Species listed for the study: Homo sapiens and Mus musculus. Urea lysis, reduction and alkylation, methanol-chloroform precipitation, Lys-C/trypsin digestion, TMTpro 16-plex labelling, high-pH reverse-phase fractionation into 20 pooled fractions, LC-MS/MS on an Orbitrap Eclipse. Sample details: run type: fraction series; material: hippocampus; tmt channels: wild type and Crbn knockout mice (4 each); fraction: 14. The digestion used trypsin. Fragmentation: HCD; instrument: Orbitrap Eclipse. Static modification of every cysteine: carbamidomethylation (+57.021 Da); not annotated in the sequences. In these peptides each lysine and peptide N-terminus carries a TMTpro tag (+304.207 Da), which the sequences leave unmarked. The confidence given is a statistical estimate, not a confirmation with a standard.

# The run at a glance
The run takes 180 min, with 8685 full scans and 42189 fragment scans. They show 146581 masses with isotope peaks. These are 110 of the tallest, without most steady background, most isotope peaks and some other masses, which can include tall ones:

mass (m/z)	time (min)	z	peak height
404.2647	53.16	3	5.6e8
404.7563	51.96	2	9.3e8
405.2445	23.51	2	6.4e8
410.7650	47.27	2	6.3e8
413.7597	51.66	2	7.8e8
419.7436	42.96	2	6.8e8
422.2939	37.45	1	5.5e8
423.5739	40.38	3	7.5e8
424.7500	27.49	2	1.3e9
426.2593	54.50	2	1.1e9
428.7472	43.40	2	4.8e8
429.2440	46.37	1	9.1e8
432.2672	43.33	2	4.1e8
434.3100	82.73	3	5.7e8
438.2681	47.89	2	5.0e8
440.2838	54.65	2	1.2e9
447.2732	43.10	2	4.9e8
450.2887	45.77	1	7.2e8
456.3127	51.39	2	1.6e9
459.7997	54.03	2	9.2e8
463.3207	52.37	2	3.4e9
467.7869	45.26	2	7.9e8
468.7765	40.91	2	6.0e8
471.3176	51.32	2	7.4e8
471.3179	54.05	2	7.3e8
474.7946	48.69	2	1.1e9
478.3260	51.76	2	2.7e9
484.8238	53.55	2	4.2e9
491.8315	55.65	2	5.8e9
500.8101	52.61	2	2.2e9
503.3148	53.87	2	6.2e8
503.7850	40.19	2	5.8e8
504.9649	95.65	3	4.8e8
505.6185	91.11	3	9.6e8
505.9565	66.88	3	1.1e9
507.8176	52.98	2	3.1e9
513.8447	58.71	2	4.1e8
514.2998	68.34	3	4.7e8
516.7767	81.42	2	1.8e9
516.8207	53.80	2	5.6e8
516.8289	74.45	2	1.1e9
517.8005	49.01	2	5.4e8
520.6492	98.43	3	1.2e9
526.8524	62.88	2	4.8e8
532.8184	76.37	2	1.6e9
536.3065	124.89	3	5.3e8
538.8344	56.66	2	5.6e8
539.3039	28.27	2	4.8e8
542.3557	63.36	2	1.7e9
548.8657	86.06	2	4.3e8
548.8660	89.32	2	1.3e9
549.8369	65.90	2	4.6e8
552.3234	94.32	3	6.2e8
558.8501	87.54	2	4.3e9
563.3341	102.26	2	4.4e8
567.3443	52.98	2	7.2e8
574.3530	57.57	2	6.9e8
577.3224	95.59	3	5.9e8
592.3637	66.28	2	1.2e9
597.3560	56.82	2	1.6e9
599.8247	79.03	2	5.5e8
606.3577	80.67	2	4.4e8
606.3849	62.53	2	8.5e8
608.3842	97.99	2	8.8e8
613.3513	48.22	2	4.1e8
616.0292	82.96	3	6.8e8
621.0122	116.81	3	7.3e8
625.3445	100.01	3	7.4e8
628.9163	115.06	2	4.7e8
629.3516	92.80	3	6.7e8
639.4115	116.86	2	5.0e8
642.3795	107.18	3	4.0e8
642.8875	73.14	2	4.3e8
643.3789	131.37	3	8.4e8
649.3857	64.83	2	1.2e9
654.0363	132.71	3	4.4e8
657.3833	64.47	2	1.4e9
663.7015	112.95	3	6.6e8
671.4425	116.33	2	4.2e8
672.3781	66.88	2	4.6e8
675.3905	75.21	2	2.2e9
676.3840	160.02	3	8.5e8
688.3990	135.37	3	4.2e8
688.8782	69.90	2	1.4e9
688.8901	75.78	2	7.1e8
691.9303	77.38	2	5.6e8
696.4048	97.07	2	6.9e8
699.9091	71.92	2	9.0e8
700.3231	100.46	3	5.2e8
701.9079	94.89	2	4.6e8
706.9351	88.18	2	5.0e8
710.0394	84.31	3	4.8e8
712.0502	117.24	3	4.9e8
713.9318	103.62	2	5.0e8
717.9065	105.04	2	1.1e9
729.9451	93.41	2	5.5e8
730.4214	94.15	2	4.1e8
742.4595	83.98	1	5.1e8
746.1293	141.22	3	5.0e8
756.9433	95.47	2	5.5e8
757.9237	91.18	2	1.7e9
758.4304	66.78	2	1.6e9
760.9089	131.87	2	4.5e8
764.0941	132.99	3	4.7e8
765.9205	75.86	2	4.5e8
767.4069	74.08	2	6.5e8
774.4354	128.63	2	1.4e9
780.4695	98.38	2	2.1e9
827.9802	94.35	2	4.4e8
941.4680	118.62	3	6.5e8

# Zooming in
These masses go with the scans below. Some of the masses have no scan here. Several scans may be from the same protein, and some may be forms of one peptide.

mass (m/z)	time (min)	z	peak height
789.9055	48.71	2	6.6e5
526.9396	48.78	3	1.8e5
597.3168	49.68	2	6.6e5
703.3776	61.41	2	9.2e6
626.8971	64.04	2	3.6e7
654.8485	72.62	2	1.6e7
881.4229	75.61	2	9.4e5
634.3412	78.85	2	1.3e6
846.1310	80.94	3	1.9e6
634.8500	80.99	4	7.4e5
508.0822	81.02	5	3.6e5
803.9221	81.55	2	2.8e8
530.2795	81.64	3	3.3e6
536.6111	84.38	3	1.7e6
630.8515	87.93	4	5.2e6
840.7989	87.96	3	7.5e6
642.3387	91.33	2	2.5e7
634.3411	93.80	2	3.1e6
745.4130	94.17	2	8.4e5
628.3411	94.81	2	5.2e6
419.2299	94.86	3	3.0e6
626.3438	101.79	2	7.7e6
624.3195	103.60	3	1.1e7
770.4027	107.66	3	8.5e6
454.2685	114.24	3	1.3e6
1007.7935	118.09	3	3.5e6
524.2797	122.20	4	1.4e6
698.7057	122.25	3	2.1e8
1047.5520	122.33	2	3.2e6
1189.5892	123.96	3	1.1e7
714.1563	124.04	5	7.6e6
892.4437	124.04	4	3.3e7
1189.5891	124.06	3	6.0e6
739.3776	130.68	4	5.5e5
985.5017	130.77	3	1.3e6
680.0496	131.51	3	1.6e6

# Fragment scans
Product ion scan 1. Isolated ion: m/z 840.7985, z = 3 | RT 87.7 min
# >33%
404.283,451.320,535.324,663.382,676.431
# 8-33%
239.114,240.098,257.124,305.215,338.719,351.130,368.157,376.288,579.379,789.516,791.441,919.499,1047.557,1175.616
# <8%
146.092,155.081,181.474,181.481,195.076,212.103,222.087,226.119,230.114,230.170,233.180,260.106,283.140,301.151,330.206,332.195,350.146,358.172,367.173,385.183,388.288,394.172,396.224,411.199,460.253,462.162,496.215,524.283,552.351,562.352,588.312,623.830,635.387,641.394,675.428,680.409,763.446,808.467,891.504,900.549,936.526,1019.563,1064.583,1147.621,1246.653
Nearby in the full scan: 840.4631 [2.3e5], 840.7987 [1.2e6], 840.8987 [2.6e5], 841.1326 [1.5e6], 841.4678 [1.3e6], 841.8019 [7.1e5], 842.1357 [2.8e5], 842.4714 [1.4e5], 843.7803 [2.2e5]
Assignments:
y1 +K 451.320
y2 +Q 579.379
y3 +P 676.431
y3^2 338.719
y4 +L 789.516
b1 +V 404.283
b2 +M 535.324
b3 +Q 663.382
b4 +Q 791.441
b5 +Q 919.499
b6 +Q 1047.557
b7 +Q 1175.616
b8 +A 1246.653
y2-NH3 562.352
y3-NH3^2 330.206
y5-NH3 900.549
a1 376.288
a3 635.387
a4 763.446
a5 891.504
a6 1019.563
a7 1147.621
internal TQ-H2O 212.103
internal PQ 226.119
internal TQ 230.114
internal QQ 257.124
internal MQ 260.106
internal QAT-H2O 283.140
internal QAT 301.151
internal TQQ 358.172
internal QQQ 385.183
cleaved tag 305.215
Peptide: VMQQQQQATQQQLPQK - very high
From: Splicing factor 3A subunit 1 (Sf3a1, Q8K4Z5)

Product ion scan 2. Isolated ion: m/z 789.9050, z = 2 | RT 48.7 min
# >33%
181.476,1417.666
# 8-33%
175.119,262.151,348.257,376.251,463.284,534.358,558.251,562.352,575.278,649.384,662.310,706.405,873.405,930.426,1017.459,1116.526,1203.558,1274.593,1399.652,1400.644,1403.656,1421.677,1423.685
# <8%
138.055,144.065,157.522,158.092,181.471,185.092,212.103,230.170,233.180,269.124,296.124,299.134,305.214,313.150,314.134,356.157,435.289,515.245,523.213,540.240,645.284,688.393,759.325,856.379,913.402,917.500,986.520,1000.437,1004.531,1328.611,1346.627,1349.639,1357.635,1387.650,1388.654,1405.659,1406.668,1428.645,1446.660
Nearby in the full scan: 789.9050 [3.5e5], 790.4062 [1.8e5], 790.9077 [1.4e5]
Assignments:
y1 +R 175.119
y2 +S 262.151
y5 +PSE 575.278
y6 +S 662.310
y8 +PN 873.405
y9 +G 930.426
y10 +S 1017.459
y11 +V 1116.526
y12 +S 1203.558
b1 +A 376.251
b2 +S 463.284
b3 +V 562.352
b4 +S 649.384
b5 +G 706.405
b7 +PN 917.500
b8 +S 1004.531
y1-NH3 158.092
y5-NH3 558.251
y6-NH3 645.284
y7-NH3 759.325
y8-NH3 856.379
y9-NH3 913.402
y10-NH3 1000.437
b5-H2O 688.393
b8-H2O 986.520
a1 348.257
a2 435.289
a3 534.358
internal SP 185.092
internal PN 212.103
internal GPN 269.124
internal PSE-H2O 296.124
internal PNS 299.134
internal PSE 314.134
internal SGPN 356.157
cleaved tag 305.214
Peptide: ASVSGPNSPSESR - very high
From: Probable E3 ubiquitin-protein ligase MID2 (Mid2, Q9QUS6)

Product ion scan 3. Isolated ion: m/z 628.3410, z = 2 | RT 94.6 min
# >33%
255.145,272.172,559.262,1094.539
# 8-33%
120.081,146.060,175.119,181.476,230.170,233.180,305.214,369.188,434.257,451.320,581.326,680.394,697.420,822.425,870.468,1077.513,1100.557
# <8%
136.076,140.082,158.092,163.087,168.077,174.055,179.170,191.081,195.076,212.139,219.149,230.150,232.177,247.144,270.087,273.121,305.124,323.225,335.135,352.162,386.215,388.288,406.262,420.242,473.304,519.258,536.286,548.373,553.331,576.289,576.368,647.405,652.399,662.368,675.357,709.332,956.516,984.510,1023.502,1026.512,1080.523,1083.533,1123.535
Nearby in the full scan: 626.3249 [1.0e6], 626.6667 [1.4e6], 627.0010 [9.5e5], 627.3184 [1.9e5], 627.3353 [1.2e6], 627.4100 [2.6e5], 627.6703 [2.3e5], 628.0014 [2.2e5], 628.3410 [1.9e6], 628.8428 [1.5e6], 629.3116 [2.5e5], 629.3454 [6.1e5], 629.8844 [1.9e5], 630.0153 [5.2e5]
Assignments:
y1 +R 175.119
y2 +P 272.172
y3 +N 386.215
y4 +W[+3.9949] 576.289
y5 +V 675.357
y6 +F 822.425
b1 +E 434.257
b2 +F 581.326
b3 +V 680.394
b4 +W[+3.9949] 870.468
b5 +N 984.510
y1-NH3 158.092
y2-NH3 255.145
y3-NH3 369.188
y4-NH3 559.262
a1 406.262
a2 553.331
a3 652.399
a5 956.516
internal FV-CO 219.149
internal FV 247.144
internal W[+3.9949]N 305.124
immonium F 120.081
cleaved tag 305.214
Peptide: EFVW[+3.9949]NPR - high
From: Sodium/potassium-transporting ATPase subunit beta-2 (Atp1b2, P14231)

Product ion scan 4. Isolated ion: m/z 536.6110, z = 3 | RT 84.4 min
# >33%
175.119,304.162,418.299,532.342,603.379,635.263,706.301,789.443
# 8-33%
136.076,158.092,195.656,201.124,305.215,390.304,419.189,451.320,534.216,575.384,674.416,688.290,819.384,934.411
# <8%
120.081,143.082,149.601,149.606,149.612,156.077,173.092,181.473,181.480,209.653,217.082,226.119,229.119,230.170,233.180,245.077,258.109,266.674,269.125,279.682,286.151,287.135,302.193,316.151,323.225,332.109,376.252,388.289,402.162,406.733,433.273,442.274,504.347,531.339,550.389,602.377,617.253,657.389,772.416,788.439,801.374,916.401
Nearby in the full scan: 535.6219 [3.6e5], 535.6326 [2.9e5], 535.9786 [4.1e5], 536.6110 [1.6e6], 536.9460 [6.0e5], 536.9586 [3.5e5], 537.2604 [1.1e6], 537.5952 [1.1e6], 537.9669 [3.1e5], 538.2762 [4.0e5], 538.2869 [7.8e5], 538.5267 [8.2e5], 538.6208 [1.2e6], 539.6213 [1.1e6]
Assignments:
y1 +R 175.119
y2 +E 304.162
y3 +D 419.189
y4 +D 534.216
y5 +T 635.263
y6 +A 706.301
y7 +I 819.384
y8 +N[+0.9840] 934.411
b1 +I 418.299
b2 +N 532.342
b3 +A 603.379
b4 +A 674.416
b5 +N[+0.9840] 789.443
y1-NH3 158.092
y2-H2O 286.151
y2-NH3 287.135
y3-NH3 402.162
y5-H2O 617.253
y6-H2O 688.290
y7-H2O 801.374
y8-H2O 916.401
b4-NH3 657.389
b5-NH3 772.416
a1 390.304
a2 504.347
a3 575.384
internal AA 143.082
internal AT 173.092
internal N[+0.9840]I-CO 201.124
internal TD 217.082
internal N[+0.9840]I 229.119
internal DE 245.077
internal AAN[+0.9840] 258.109
internal TDD 332.109
cleaved tag 305.215
Peptide: INAAN[+0.9840]IATDDER - very high
From: Sodium/potassium-transporting ATPase subunit beta-2 (Atp1b2, P14231)

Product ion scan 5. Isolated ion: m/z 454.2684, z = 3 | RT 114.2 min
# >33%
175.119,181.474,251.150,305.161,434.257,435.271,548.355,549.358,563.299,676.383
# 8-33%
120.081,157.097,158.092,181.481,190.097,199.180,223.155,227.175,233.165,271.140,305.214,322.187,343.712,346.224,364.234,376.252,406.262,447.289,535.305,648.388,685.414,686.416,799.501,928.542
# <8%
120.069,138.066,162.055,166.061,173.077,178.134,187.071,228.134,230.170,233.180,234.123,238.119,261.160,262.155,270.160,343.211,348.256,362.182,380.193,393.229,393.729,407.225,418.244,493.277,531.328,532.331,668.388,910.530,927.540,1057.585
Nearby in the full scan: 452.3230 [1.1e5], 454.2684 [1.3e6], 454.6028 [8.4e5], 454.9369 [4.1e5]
Assignments:
y1 +R 175.119
y2 +F 322.187
y3 +I 435.271
y4 +L 548.355
y5 +H 685.414
y5^2 343.211
y7 +EL 927.540
b1 +E 434.257
b2 +E 563.299
b3 +L 676.383
b4^2 +H 407.225
y1-NH3 158.092
y2-NH3 305.161
y3-NH3 418.244
y4-NH3 531.328
y5-NH3 668.388
a1 406.262
a2 535.305
a3 648.388
internal LI-CO 199.180
internal LH-CO 223.155
internal LI 227.175
internal IF-CO 233.165
internal LH 251.150
internal IF 261.160
internal ELH-H2O 362.182
internal LHL 364.234
internal ELH 380.193
internal ELHL 493.277
immonium F 120.081
cleaved tag 305.214
Peptide: EELHLIFR - very high
From: Cyclin-dependent kinase 18 (Cdk18, Q04899)

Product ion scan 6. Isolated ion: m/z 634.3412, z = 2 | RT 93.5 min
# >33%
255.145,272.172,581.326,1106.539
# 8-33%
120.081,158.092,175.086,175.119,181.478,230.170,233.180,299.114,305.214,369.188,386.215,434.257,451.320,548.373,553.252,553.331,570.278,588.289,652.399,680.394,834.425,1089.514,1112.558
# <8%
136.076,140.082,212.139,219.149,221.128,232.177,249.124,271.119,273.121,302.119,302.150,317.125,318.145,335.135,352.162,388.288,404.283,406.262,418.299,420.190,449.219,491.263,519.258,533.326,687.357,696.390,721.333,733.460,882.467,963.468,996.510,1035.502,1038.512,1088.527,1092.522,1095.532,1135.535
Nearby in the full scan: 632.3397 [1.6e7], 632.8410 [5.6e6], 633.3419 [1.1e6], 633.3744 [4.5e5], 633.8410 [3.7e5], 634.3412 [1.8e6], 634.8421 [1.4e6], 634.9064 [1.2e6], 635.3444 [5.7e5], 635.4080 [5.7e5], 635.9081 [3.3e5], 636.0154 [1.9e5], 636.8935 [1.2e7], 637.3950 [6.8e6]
Relative to scan 3, this peptide measures about 12.00 Da heavier. Recurring here: that scan's b1, b2, b3, y1, y2 and y3. Moved by the same mass: that scan's b4 to 882.467, b5 to 996.510, y4 to 588.289, y5 to 687.357, y6 to 834.425.
Assignments:
y1 +R 175.119
y2 +P 272.172
y3 +N 386.215
y4 +W[+15.9949] 588.289
y5 +V 687.357
y6 +F 834.425
b1 +E 434.257
b2 +F 581.326
b3 +V 680.394
b4 +W[+15.9949] 882.467
b5 +N 996.510
y1-NH3 158.092
y2-NH3 255.145
y3-NH3 369.188
y4-H2O 570.278
a1 406.262
a2 553.331
a3 652.399
internal VW[+15.9949] 302.150
internal W[+15.9949]N 317.125
internal FVW[+15.9949] 449.219
immonium F 120.081
cleaved tag 305.214
Peptide: EFVW[+15.9949]NPR - high
From: Sodium/potassium-transporting ATPase subunit beta-2 (Atp1b2, P14231)

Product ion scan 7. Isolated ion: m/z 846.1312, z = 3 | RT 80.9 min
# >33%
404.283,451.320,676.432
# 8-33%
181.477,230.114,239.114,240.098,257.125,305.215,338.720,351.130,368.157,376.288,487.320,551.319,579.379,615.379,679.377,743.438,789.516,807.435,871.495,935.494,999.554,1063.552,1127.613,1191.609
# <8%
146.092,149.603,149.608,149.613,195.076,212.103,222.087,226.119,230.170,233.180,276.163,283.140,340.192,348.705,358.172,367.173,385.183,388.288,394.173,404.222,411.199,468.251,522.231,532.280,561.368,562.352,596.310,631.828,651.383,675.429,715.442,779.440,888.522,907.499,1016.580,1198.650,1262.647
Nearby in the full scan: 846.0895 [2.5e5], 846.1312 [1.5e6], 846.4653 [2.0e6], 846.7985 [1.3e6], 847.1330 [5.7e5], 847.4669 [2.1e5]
Compared with scan 1, the neutral mass is about 16.00 Da heavier. Recurring here: that scan's b1, y1, y2, y3, y3^2 and y4. Shifted by that mass: that scan's b2 to 551.319, b3 to 679.377, b4 to 807.435, b5 to 935.494, b6 to 1063.552.
Assignments:
y1 +K 451.320
y2 +Q 579.379
y3 +P 676.432
y3^2 338.720
y4 +L 789.516
b1 +V 404.283
b2 +M[+15.9949] 551.319
b3 +Q 679.377
b4 +Q 807.435
b5 +Q 935.494
b6 +Q 1063.552
b7 +Q 1191.609
b8 +A 1262.647
y2-H2O 561.368
y2-NH3 562.352
b2-CH4SO 487.320
b3-CH4SO 615.379
b4-CH4SO 743.438
b5-CH4SO 871.495
b6-CH4SO 999.554
b7-CH4SO 1127.613
b8-CH4SO 1198.650
a1 376.288
a3 651.383
a4 779.440
a5 907.499
internal TQ-H2O 212.103
internal PQ 226.119
internal TQ 230.114
internal QQ 257.125
internal TQQ 358.172
internal QQQ 385.183
cleaved tag 305.215
Peptide: VM[+15.9949]QQQQQATQQQLPQK - very high
From: Splicing factor 3A subunit 1 (Sf3a1, Q8K4Z5)

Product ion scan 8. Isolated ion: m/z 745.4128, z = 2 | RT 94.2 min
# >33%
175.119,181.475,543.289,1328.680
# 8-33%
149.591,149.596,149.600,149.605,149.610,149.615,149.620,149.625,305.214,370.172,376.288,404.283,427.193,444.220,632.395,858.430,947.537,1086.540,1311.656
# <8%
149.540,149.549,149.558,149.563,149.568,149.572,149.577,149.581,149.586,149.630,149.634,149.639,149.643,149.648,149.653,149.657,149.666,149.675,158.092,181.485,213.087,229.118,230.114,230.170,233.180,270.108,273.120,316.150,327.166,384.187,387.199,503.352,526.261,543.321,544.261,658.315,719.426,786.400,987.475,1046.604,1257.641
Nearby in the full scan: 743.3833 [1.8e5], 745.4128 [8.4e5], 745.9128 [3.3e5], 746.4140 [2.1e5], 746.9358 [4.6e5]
Assignments:
y1 +R 175.119
y3 +PD 387.199
y4 +G 444.220
y5 +V 543.289
y6 +D 658.315
y8 +SL 858.430
y9 +E 987.475
y10 +V 1086.540
b1 +V 404.283
b2 +V 503.352
b3 +E 632.395
b4 +S 719.426
b6 +LD 947.537
b7 +V 1046.604
y1-NH3 158.092
y2-NH3 273.120
y3-NH3 370.172
y4-NH3 427.193
y5-NH3 526.261
a1 376.288
internal PD 213.087
internal VE 229.118
internal GPD 270.108
internal VES 316.150
cleaved tag 305.214
Peptide: VVESLDVGPDR - very high
From: Collagen alpha-3(VI) chain (Col6a3, E9PWQ3)

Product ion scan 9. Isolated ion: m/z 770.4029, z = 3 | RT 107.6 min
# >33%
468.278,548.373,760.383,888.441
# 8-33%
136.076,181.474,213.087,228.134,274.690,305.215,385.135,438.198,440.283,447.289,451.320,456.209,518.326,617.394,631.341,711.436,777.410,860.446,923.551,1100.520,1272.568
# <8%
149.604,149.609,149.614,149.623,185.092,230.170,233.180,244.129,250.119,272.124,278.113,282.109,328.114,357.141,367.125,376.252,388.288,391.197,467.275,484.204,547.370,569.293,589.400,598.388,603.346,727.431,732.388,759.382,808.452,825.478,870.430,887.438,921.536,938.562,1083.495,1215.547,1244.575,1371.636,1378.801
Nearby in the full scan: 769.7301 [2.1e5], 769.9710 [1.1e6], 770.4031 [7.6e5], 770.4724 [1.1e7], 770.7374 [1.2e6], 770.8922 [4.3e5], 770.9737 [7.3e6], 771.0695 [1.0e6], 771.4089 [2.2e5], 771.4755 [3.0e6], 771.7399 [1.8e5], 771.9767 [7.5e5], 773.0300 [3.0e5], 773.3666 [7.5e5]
Assignments:
y1 +K 451.320
y2 +P 548.373
y2^2 274.690
y3 +Y 711.436
y4 +N 825.478
y5 +L 938.562
b1 +Y 468.278
b2 +Y 631.341
b3 +E 760.383
b4 +Q 888.441
b6 +PD 1100.520
b7 +N[+0.9840] 1215.547
b8 +G 1272.568
b9 +V 1371.636
y4-NH3 808.452
y5-NH3 921.536
b4-H2O 870.430
b6-NH3 1083.495
a1 440.283
a2 603.346
a3 732.388
a4 860.446
a8 1244.575
internal PD-CO 185.092
internal PD 213.087
internal LN 228.134
internal NY-CO 250.119
internal N[+0.9840]GV 272.124
internal NY 278.113
internal PDN[+0.9840] 328.114
internal PDN[+0.9840]G 385.135
internal LNY 391.197
internal PDN[+0.9840]GV 484.204
immonium Y 136.076
cleaved tag 305.215
Peptide: YYEQPDN[+0.9840]GVLNYPK - very high
From: Sodium/potassium-transporting ATPase subunit beta-2 (Atp1b2, P14231)

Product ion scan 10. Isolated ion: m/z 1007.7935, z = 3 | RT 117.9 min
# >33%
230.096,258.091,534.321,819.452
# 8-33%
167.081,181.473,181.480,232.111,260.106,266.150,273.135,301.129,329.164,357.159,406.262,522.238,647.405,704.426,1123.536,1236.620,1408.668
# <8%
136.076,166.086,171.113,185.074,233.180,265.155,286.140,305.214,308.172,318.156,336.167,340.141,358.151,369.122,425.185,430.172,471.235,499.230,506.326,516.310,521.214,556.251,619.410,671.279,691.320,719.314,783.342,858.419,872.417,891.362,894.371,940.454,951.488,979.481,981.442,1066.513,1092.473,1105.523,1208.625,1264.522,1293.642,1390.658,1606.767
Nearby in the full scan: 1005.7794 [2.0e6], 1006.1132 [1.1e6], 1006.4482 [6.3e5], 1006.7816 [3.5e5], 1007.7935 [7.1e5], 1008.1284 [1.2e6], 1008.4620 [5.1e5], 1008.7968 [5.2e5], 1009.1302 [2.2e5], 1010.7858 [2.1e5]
Assignments:
y1 +F 166.086
y2 +V 265.155
y3 +C 425.185
y4 +P 522.238
b1 +T 406.262
b2 +Q 534.321
b3 +L 647.405
b4 +G 704.426
b5 +D 819.452
b6 +C 979.481
b7 +S 1066.513
b8 +G 1123.536
b9 +I 1236.620
b10 +G 1293.642
b11 +D 1408.668
b13 +PT 1606.767
b14^2 +H 872.417
b2-H2O 516.310
b8-H2O 1105.523
b11-H2O 1390.658
a2 506.326
a3 619.410
a6 951.488
a9 1208.625
internal LGD 286.140
internal PTH-H2O 318.156
internal PTH 336.167
internal PCV 357.159
internal HYG 358.151
internal PTHY 499.230
internal HYGY 521.214
internal PTHYG 556.251
internal PTHYGY 719.314
immonium Y 136.076
cleaved tag 305.214
Peptide: TQLGDCSGIGDPTHYGYSTGQPCVF - very high
From: Sodium/potassium-transporting ATPase subunit beta-2 (Atp1b2, P14231)

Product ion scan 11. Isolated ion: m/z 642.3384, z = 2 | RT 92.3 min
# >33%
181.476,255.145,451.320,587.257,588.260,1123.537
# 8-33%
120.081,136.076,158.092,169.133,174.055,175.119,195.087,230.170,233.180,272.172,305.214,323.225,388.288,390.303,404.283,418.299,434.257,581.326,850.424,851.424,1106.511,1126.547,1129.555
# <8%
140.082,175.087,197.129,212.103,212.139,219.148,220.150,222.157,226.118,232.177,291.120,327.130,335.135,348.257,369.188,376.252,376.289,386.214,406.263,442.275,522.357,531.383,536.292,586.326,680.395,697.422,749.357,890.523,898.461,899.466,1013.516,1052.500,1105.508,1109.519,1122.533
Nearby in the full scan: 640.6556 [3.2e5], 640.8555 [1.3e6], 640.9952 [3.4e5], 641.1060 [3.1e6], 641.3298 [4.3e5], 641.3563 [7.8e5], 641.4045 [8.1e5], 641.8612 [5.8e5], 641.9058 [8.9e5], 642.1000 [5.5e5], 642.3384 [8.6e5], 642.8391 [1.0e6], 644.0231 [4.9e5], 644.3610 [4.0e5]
Against scan 6, the neutral mass is about 15.99 Da heavier. Recurring here: scan 6's b1, b2, b3, y1, y2 and y3. Shifted by that mass: that scan's b4 to 898.461, y6 to 850.424.
Assignments:
y1 +R 175.119
y2 +P 272.172
y3 +N 386.214
y6 +FVW[+31.9898] 850.424
b1 +E 434.257
b2 +F 581.326
b3 +V 680.395
b4 +W[+31.9898] 898.461
y1-NH3 158.092
y2-NH3 255.145
y3-NH3 369.188
y4-NH3 587.257
a1 406.263
immonium F 120.081
cleaved tag 305.214
Peptide: EFVW[+31.9898]NPR - high
From: Sodium/potassium-transporting ATPase subunit beta-2 (Atp1b2, P14231)

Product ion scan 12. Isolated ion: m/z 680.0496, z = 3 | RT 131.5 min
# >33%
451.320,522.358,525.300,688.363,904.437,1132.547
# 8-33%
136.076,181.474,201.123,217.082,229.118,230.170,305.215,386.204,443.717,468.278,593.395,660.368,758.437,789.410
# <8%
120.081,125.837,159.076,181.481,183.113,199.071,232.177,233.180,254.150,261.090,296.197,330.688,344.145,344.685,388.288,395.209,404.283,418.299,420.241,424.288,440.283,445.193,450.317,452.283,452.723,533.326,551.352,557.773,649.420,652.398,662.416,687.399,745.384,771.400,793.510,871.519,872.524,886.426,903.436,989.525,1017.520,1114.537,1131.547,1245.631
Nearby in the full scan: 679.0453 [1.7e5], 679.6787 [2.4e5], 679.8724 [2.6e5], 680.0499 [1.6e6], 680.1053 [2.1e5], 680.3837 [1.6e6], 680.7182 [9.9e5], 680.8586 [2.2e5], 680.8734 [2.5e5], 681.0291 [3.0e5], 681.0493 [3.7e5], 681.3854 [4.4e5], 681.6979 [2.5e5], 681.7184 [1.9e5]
Assignments:
y1 +K 451.320
y2 +A 522.358
y3 +A 593.395
y5 +LS 793.510
b1 +Y 468.278
b2 +G 525.300
b3 +Y 688.363
b4 +T 789.410
b5 +D 904.437
b6 +I 1017.520
b7 +D 1132.547
b8 +L 1245.631
y4-H2O 662.416
b4-H2O 771.400
b5-H2O 886.426
b7-H2O 1114.537
a1 440.283
a3 660.368
a6 989.525
internal SA 159.076
internal LS-H2O 183.113
internal TD-H2O 199.071
internal LS 201.123
internal TD 217.082
internal DI 229.118
internal DID 344.145
internal TDID 445.193
immonium Y 136.076
cleaved tag 305.215
Peptide: YGYTDIDLLSAAK - very high
From: TGF-beta-activated kinase 1 and MAP3K7-binding protein 1 (Tab1, Q8CF89)

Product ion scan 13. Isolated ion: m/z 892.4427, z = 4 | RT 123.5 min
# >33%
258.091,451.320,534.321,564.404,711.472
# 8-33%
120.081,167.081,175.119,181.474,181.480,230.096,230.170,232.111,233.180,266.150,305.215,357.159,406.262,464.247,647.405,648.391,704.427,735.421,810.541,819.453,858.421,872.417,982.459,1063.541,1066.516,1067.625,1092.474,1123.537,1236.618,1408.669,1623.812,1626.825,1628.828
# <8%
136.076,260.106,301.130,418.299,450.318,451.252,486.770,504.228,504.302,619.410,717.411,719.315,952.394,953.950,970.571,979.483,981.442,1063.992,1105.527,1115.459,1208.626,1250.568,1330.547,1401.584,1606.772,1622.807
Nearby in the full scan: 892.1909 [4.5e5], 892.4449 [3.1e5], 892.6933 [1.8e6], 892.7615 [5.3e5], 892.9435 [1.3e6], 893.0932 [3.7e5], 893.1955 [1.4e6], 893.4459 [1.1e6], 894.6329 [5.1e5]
Against scan 10, the neutral mass is about 545.38 Da heavier. Recurring here: scan 10's b5, b6, b7, b8, b9, b11, b13 and b14^2. Moved by the same mass: that scan's y1 to 711.472 (y3 here), y2 to 810.541 (y4 here), y3 to 970.571 (y5 here), y4 to 1067.625 (y6 here).
Assignments:
y1 +K 451.320
y2 +I 564.404
y3 +F 711.472
y4 +V 810.541
y5 +C 970.571
y6 +P 1067.625
b1 +T 406.262
b2 +Q 534.321
b3 +L 647.405
b4 +G 704.427
b5 +D 819.453
b6 +C 979.483
b7 +S 1066.516
b8 +G 1123.537
b9 +I 1236.618
b11 +GD 1408.669
b13 +PT 1606.772
b14^2 +H 872.417
b15^2 +Y 953.950
b16^2 +G 982.459
b17^2 +Y 1063.992
b21^2 1250.568
b8-H2O 1105.527
a3 619.410
a9 1208.626
internal PC-CO 230.096
internal CV-CO 232.111
internal PC 258.091
internal CV 260.106
internal HY 301.130
internal PCV 357.159
internal PCVF 504.228
internal PTHYGY 719.315
immonium F 120.081
immonium Y 136.076
cleaved tag 305.215
Peptide: TQLGDCSGIGDPTHYGYSTGQPCVFIK - very high
From: Sodium/potassium-transporting ATPase subunit beta-2 (Atp1b2, P14231)

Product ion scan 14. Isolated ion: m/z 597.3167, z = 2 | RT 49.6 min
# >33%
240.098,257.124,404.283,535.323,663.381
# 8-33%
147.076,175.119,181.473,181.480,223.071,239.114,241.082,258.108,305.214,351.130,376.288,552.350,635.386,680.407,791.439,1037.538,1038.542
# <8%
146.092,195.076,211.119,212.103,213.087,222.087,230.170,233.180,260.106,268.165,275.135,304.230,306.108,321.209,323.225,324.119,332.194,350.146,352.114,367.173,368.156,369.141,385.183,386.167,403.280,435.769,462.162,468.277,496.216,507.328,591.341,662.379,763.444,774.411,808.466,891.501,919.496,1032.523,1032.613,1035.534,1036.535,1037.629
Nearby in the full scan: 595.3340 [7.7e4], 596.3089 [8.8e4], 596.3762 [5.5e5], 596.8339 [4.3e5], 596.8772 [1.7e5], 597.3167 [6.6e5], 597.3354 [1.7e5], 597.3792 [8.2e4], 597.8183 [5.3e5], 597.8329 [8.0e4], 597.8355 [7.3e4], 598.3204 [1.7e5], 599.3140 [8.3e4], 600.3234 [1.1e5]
Against scan 1, the neutral mass is about 1326.75 Da lighter. Recurring here: that scan's b1, b2, b3, b4 and b5.
Assignments:
y1 +Q 147.076
y2 +Q 275.135
b1 +V 404.283
b2 +M 535.323
b3 +Q 663.381
b4 +Q 791.439
b5 +Q 919.496
y2-H2O 257.124
y2-NH3 258.108
y3-H2O 385.183
y3-NH3 386.167
b4-NH3 774.411
a1 376.288
a2 507.328
a3 635.386
a4 763.444
a5 891.501
internal MQ 260.106
cleaved tag 305.214
Peptide: VMQQQQQ - very high
From: Splicing factor 3A subunit 1 (Sf3a1, Q8K4Z5)

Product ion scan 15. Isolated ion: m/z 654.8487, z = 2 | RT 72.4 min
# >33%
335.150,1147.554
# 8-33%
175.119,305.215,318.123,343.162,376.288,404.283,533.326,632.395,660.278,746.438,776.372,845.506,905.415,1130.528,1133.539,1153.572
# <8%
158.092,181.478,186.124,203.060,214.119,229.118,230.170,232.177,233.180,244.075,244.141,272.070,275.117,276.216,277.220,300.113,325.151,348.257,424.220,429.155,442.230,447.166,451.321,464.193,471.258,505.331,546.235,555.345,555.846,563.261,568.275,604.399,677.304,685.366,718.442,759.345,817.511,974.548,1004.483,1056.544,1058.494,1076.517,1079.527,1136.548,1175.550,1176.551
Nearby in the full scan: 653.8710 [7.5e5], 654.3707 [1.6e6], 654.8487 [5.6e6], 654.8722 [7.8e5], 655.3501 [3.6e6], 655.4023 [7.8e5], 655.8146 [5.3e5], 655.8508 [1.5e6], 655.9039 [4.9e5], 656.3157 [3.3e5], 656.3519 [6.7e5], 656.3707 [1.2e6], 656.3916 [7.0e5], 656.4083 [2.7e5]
Assignments:
y1 +R 175.119
y2 +C 335.150
y3 +E 464.193
y4 +V 563.261
y5 +N 677.304
y6 +V 776.372
y7 +E 905.415
b1 +V 404.283
b2 +E 533.326
b3 +V 632.395
b4 +N 746.438
b5 +V 845.506
b6 +E 974.548
y1-NH3 158.092
y2-NH3 318.123
y3-NH3 447.166
y4-NH3 546.235
y5-NH3 660.278
y6-NH3 759.345
a1 376.288
a2 505.331
a3 604.399
a4 718.442
a5 817.511
internal VN-CO 186.124
internal VN 214.119
internal EV 229.118
internal EVN-H2O 325.151
internal EVN 343.162
internal EVNV 442.230
cleaved tag 305.215
Peptide: VEVNVECR - very high
From: Sodium/potassium-transporting ATPase subunit beta-2 (Atp1b2, P14231)

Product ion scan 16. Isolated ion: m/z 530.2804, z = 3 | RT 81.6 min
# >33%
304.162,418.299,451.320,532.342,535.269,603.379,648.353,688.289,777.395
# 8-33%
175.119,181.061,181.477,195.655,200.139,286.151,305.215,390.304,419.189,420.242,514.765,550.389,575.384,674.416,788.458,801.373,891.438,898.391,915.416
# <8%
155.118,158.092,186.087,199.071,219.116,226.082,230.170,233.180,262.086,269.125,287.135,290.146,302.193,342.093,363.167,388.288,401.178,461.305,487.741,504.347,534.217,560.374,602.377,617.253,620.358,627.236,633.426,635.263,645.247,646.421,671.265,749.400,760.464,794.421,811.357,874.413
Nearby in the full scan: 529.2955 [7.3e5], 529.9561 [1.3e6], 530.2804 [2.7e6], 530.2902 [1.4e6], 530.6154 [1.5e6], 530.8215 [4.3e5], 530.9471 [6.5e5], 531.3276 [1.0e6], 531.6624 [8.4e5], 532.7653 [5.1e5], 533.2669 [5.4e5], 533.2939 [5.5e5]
Compared with scan 4, this peptide measures about 18.99 Da lighter. The peaks in common include scan 4's b1, b2, b3, b4, y1, y2, y3 and y4. Shifted by that mass: scan 4's y8 to 915.416.
Assignments:
y1 +R 175.119
y2 +E 304.162
y3 +D 419.189
y4 +D 534.217
y5 +T[-18.0106] 617.253
y6 +A 688.289
y7 +I 801.373
y8 +N 915.416
b1 +I 418.299
b2 +N 532.342
b3 +A 603.379
b4 +A 674.416
b5 +N 788.458
y1-NH3 158.092
y2-H2O 286.151
y2-NH3 287.135
y3-H2O 401.178
y6-NH3 671.265
y8-NH3 898.391
a1 390.304
a2 504.347
a3 575.384
a4 646.421
a5 760.464
internal T[-18.0106]D-H2O 181.061
internal NA 186.087
internal T[-18.0106]D 199.071
cleaved tag 305.215
Peptide: INAANIAT[-18.0106]DDER - moderate; or INAANIATD[-18.0106]DER - very low
The doubt is over which residue is modified.
From: Sodium/potassium-transporting ATPase subunit beta-2 (Atp1b2, P14231), if the peptide is right

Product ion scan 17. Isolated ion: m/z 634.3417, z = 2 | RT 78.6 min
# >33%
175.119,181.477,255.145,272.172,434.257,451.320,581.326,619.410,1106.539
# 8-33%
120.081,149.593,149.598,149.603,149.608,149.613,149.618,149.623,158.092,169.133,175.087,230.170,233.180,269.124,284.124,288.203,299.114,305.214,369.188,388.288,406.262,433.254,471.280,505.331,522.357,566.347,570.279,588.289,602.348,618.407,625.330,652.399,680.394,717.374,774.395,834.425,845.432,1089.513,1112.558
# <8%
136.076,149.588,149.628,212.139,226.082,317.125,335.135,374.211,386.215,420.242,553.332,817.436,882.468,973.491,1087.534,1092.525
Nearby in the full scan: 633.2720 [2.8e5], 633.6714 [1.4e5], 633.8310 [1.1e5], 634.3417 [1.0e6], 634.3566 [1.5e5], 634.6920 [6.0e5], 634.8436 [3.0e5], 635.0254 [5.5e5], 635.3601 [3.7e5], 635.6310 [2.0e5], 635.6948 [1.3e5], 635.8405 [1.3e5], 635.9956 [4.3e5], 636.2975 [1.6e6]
Same precursor as scan 6, but 15 min earlier. Recurring here: scan 6's b2, b3, b4, y1, y2, y3, y4 and y6.
Assignments:
y1 +R 175.119
y2 +P 272.172
y3 +N 386.215
y4 +W[+15.9949] 588.289
y6 +FV 834.425
b1 +E 434.257
b2 +F 581.326
b3 +V 680.394
b4 +W[+15.9949] 882.468
y1-NH3 158.092
y2-NH3 255.145
y3-NH3 369.188
y4-H2O 570.279
a1 406.262
a2 553.332
a3 652.399
precursor-H2O^2 625.330
immonium F 120.081
cleaved tag 305.214
Peptide: EFVW[+15.9949]NPR - high
From: Sodium/potassium-transporting ATPase subunit beta-2 (Atp1b2, P14231)

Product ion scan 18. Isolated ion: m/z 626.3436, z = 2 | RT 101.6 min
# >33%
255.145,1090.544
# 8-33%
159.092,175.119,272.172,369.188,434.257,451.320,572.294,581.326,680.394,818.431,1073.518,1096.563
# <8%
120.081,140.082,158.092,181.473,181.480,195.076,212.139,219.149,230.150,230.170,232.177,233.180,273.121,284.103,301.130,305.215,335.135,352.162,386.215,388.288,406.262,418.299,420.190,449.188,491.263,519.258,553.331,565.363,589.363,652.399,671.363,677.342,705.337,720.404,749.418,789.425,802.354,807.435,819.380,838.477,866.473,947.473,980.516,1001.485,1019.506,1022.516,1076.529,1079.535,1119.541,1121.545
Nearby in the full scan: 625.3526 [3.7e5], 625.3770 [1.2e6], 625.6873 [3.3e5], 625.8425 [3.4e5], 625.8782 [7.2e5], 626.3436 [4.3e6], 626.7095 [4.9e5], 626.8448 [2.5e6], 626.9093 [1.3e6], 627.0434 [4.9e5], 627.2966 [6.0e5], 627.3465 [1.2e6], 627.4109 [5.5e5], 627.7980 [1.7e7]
Against scan 3, the neutral mass is about 3.99 Da lighter. Shared peaks include that scan's b1, b2, b3, y1, y2 and y3. Moved by the same mass: scan 3's b4 to 866.473, b5 to 980.516, y4 to 572.294, y5 to 671.363, y6 to 818.431.
Assignments:
y1 +R 175.119
y2 +P 272.172
y3 +N 386.215
y4 +W 572.294
y5 +V 671.363
y6 +F 818.431
b1 +E 434.257
b2 +F 581.326
b3 +V 680.394
b4 +W 866.473
b5 +N 980.516
y1-NH3 158.092
y2-NH3 255.145
y3-NH3 369.188
a1 406.262
a2 553.331
a3 652.399
a4 838.477
internal WN 301.130
immonium F 120.081
immonium W 159.092
cleaved tag 305.215
Peptide: EFVWNPR - very high
From: Sodium/potassium-transporting ATPase subunit beta-2 (Atp1b2, P14231)

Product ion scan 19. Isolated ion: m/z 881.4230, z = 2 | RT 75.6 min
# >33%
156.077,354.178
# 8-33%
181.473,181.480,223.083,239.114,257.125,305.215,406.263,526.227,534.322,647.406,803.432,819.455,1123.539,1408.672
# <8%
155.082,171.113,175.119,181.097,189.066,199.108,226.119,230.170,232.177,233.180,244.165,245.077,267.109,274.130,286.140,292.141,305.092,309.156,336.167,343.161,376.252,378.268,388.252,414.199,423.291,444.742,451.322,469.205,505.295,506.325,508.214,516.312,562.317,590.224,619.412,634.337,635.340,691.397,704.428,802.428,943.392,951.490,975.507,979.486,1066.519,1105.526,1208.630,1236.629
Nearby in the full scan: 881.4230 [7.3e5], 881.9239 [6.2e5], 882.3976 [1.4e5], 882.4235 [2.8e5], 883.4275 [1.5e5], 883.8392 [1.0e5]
Relative to scan 10, this peptide measures about 1259.53 Da lighter. Recurring here: that scan's b3, b4, b5, b6, b7, b8, b9 and b11.
Assignments:
y1 +H 156.077
y2 +T 257.125
y3 +P 354.178
y4 +D 469.205
y5 +G 526.227
y9 943.392
b1 +T 406.263
b2 +Q 534.322
b3 +L 647.406
b4 +G 704.428
b5 +D 819.455
b6 +C 979.486
b7 +S 1066.519
b8 +G 1123.539
b9 +I 1236.629
b11 +GD 1408.672
y2-H2O 239.114
y3-H2O 336.167
y5-H2O 508.214
b2-H2O 516.312
b5-NH3 802.428
b8-H2O 1105.526
a1 378.268
a2 506.325
a3 619.412
a6 951.490
a9 1208.630
internal LG 171.113
internal PT-H2O 181.097
internal PT 199.108
internal LGD 286.140
internal CSG 305.092
internal GIGD 343.161
internal QLGD 414.199
cleaved tag 305.215
Peptide: TQLGDCSGIGDPTH - very high
From: Sodium/potassium-transporting ATPase subunit beta-2 (Atp1b2, P14231)

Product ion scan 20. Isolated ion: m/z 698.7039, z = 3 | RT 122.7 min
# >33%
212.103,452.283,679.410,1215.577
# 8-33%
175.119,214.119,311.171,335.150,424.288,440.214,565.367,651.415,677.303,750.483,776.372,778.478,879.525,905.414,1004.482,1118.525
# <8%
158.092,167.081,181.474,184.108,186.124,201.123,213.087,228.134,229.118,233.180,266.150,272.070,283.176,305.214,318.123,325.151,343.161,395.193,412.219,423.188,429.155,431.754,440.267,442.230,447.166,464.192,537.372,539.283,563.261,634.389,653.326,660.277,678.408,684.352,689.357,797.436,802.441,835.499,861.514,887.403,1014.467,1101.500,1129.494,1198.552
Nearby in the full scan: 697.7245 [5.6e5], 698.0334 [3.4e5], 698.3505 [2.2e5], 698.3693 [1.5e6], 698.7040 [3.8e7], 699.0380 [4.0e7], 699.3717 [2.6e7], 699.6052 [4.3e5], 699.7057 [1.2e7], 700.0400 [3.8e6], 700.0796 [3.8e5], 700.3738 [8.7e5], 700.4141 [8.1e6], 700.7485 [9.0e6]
Relative to scan 15, this peptide measures about 785.41 Da heavier. The peaks in common include scan 15's y1, y2, y3, y4, y5, y6 and y7.
Assignments:
y1 +R 175.119
y2 +C 335.150
y3 +E 464.192
y4 +V 563.261
y5 +N 677.303
y6 +V 776.372
y7 +E 905.414
y8 +V 1004.482
y9 +N 1118.525
y10 +P 1215.577
b1 +F 452.283
b2 +L 565.367
b3 +N 679.410
b4 +V 778.478
b5 +T 879.525
y1-NH3 158.092
y2-NH3 318.123
y3-NH3 447.166
y5-NH3 660.277
y7-H2O 887.403
y9-NH3 1101.500
y10-NH3 1198.552
b5-H2O 861.514
a1 424.288
a2 537.372
a3 651.415
a4 750.483
internal PN-CO 184.108
internal NV-CO 186.124
internal VT 201.123
internal PN 212.103
internal NV 214.119
internal LN 228.134
internal VE 229.118
internal PNV 311.171
internal NVE-H2O 325.151
internal NVE 343.161
internal NVTP 412.219
internal PNVE 440.214
internal NVEV 442.230
internal PNVEV 539.283
internal PNVEVN 653.326
cleaved tag 305.214
Peptide: FLNVTPNVEVNVECR - very high
From: Sodium/potassium-transporting ATPase subunit beta-2 (Atp1b2, P14231)

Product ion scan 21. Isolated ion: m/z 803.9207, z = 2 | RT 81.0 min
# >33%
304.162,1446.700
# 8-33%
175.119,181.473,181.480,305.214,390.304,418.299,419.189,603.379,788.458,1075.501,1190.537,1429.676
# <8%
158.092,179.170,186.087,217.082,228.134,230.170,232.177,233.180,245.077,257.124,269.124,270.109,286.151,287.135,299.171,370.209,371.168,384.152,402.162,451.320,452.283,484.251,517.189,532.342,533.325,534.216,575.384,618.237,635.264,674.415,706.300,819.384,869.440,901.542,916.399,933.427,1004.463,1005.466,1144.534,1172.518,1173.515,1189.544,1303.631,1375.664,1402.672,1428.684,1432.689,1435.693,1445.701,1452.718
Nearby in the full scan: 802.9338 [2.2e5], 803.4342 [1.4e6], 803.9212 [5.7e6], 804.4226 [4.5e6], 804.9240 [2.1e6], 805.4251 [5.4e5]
Against scan 4, this peptide measures about 0.98 Da lighter. The peaks in common include that scan's b4, y1, y2, y3, y4, y5, y6 and y7. Shifted by that mass: scan 4's b5 to 788.458, y8 to 933.427.
Assignments:
y1 +R 175.119
y2 +E 304.162
y3 +D 419.189
y4 +D 534.216
y5 +T 635.264
y6 +A 706.300
y7 +I 819.384
y8 +N 933.427
y9 +A 1004.463
y10 +A 1075.501
y11 +N 1189.544
b1 +I 418.299
b2 +N 532.342
b3 +A 603.379
b4 +A 674.415
b5 +N 788.458
b6 +I 901.542
y1-NH3 158.092
y2-H2O 286.151
y2-NH3 287.135
y3-NH3 402.162
y4-NH3 517.189
y5-NH3 618.237
y8-NH3 916.399
y11-NH3 1172.518
a1 390.304
a3 575.384
internal NA 186.087
internal TD 217.082
internal NI 228.134
internal DE 245.077
internal NAA 257.124
internal ANI 299.171
internal AANI 370.209
internal NAAN 371.168
cleaved tag 305.214
y9 isotope 1005.466
Peptide: INAANIATDDER - very high
From: Sodium/potassium-transporting ATPase subunit beta-2 (Atp1b2, P14231)

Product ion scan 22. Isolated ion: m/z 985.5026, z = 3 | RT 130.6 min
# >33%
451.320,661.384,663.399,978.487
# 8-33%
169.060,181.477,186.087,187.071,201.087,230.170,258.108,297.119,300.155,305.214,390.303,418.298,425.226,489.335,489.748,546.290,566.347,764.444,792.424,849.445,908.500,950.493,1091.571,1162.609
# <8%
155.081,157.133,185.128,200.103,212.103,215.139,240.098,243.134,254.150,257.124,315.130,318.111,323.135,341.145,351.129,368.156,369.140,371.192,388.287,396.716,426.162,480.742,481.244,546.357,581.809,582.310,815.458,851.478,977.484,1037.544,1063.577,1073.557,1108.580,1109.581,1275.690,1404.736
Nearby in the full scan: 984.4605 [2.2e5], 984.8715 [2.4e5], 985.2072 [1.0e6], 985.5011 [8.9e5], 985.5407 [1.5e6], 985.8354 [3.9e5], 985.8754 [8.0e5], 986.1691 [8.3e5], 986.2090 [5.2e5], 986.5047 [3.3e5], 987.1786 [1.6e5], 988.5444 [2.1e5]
Assignments:
y1 +K 451.320
y2 +D 566.347
y3 +P 663.399
y4 +T 764.444
y5 +S 851.478
y6 +G 908.500
y7 +E 1037.544
y8 +A 1108.580
b1 +L 418.298
b2 +A 489.335
b3 +G 546.357
b4 +D 661.384
b5 +M 792.424
b6 +G 849.445
b7 +E 978.487
b8 +L 1091.571
b9 +A 1162.609
b10 +L 1275.690
b11 +E 1404.736
b8-H2O 1073.557
a1 390.303
a7 950.493
a8 1063.577
internal LA-CO 157.133
internal GE-H2O 169.060
internal LA 185.128
internal GQ 186.087
internal GE 187.071
internal QA 200.103
internal AE 201.087
internal EL-CO 215.139
internal EGA-H2O 240.098
internal EL 243.134
internal GQA 257.124
internal EGA 258.108
internal EGQ-H2O 297.119
internal GEL 300.155
internal EGQ 315.130
internal MGE 318.111
internal GELA 371.192
cleaved tag 305.214
y8 isotope 1109.581
Peptide: LAGDMGELALEGAEGQAEGSTPDK - very high
From: cAMP-dependent protein kinase inhibitor gamma (Pkig, O70139)

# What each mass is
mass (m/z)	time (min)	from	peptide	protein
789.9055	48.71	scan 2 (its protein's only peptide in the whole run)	ASVSGPNSPSESR	Mid2 (rests on one peptide)
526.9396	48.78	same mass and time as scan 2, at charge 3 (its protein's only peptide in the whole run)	ASVSGPNSPSESR	Mid2 (rests on one peptide)
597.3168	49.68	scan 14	VMQQQQQ	Sf3a1
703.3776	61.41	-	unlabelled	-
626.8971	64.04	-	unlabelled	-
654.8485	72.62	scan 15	VEVNVECR	Atp1b2
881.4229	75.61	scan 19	TQLGDCSGIGDPTH	Atp1b2
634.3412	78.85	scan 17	EFVW[+15.9949]NPR	Atp1b2
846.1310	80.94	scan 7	VM[+15.9949]QQQQQATQQQLPQK	Sf3a1
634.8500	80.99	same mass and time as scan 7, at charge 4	VM[+15.9949]QQQQQATQQQLPQK	Sf3a1
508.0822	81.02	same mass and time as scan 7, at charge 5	VM[+15.9949]QQQQQATQQQLPQK	Sf3a1
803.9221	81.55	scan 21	INAANIATDDER	Atp1b2
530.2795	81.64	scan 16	INAANIAT[-18.0106]DDER (uncertain)	Atp1b2, if the peptide is right
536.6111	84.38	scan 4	INAAN[+0.9840]IATDDER	Atp1b2
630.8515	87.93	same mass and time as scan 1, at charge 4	VMQQQQQATQQQLPQK	Sf3a1
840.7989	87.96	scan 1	VMQQQQQATQQQLPQK	Sf3a1
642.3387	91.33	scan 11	EFVW[+31.9898]NPR	Atp1b2
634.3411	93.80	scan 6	EFVW[+15.9949]NPR	Atp1b2
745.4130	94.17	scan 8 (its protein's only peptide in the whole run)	VVESLDVGPDR	Col6a3 (rests on one peptide)
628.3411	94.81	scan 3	EFVW[+3.9949]NPR	Atp1b2
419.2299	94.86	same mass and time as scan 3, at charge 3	EFVW[+3.9949]NPR	Atp1b2
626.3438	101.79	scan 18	EFVWNPR	Atp1b2
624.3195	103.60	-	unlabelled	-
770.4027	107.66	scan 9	YYEQPDN[+0.9840]GVLNYPK	Atp1b2
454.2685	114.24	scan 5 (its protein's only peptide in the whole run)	EELHLIFR	Cdk18 (rests on one peptide)
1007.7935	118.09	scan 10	TQLGDCSGIGDPTHYGYSTGQPCVF	Atp1b2
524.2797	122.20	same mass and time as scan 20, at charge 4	FLNVTPNVEVNVECR	Atp1b2
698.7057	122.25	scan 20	FLNVTPNVEVNVECR	Atp1b2
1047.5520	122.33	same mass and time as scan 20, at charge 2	FLNVTPNVEVNVECR	Atp1b2
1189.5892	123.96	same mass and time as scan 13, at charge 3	TQLGDCSGIGDPTHYGYSTGQPCVFIK	Atp1b2
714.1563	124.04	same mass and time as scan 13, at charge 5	TQLGDCSGIGDPTHYGYSTGQPCVFIK	Atp1b2
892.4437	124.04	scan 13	TQLGDCSGIGDPTHYGYSTGQPCVFIK	Atp1b2
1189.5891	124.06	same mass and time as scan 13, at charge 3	TQLGDCSGIGDPTHYGYSTGQPCVFIK	Atp1b2
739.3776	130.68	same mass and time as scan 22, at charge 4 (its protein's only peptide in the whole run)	LAGDMGELALEGAEGQAEGSTPDK	Pkig (rests on one peptide)
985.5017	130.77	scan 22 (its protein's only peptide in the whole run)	LAGDMGELALEGAEGQAEGSTPDK	Pkig (rests on one peptide)
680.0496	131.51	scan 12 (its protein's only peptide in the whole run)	YGYTDIDLLSAAK	Tab1 (rests on one peptide)

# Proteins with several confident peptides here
- Scans 1, 7 and 14: 2 peptides of Splicing factor 3A subunit 1 (Sf3a1, Q8K4Z5). These scans cover residues 116-131 of its 791 residues.
- Scans 3, 4, 6, 9, 10, 11, 13, 15, 17, 18, 19, 20 and 21: 8 peptides of Sodium/potassium-transporting ATPase subunit beta-2 (Atp1b2, P14231). These scans cover residues 19-25, 134-147, 155-181 and 248-274 of its 290 residues. Scan 16 may belong here too.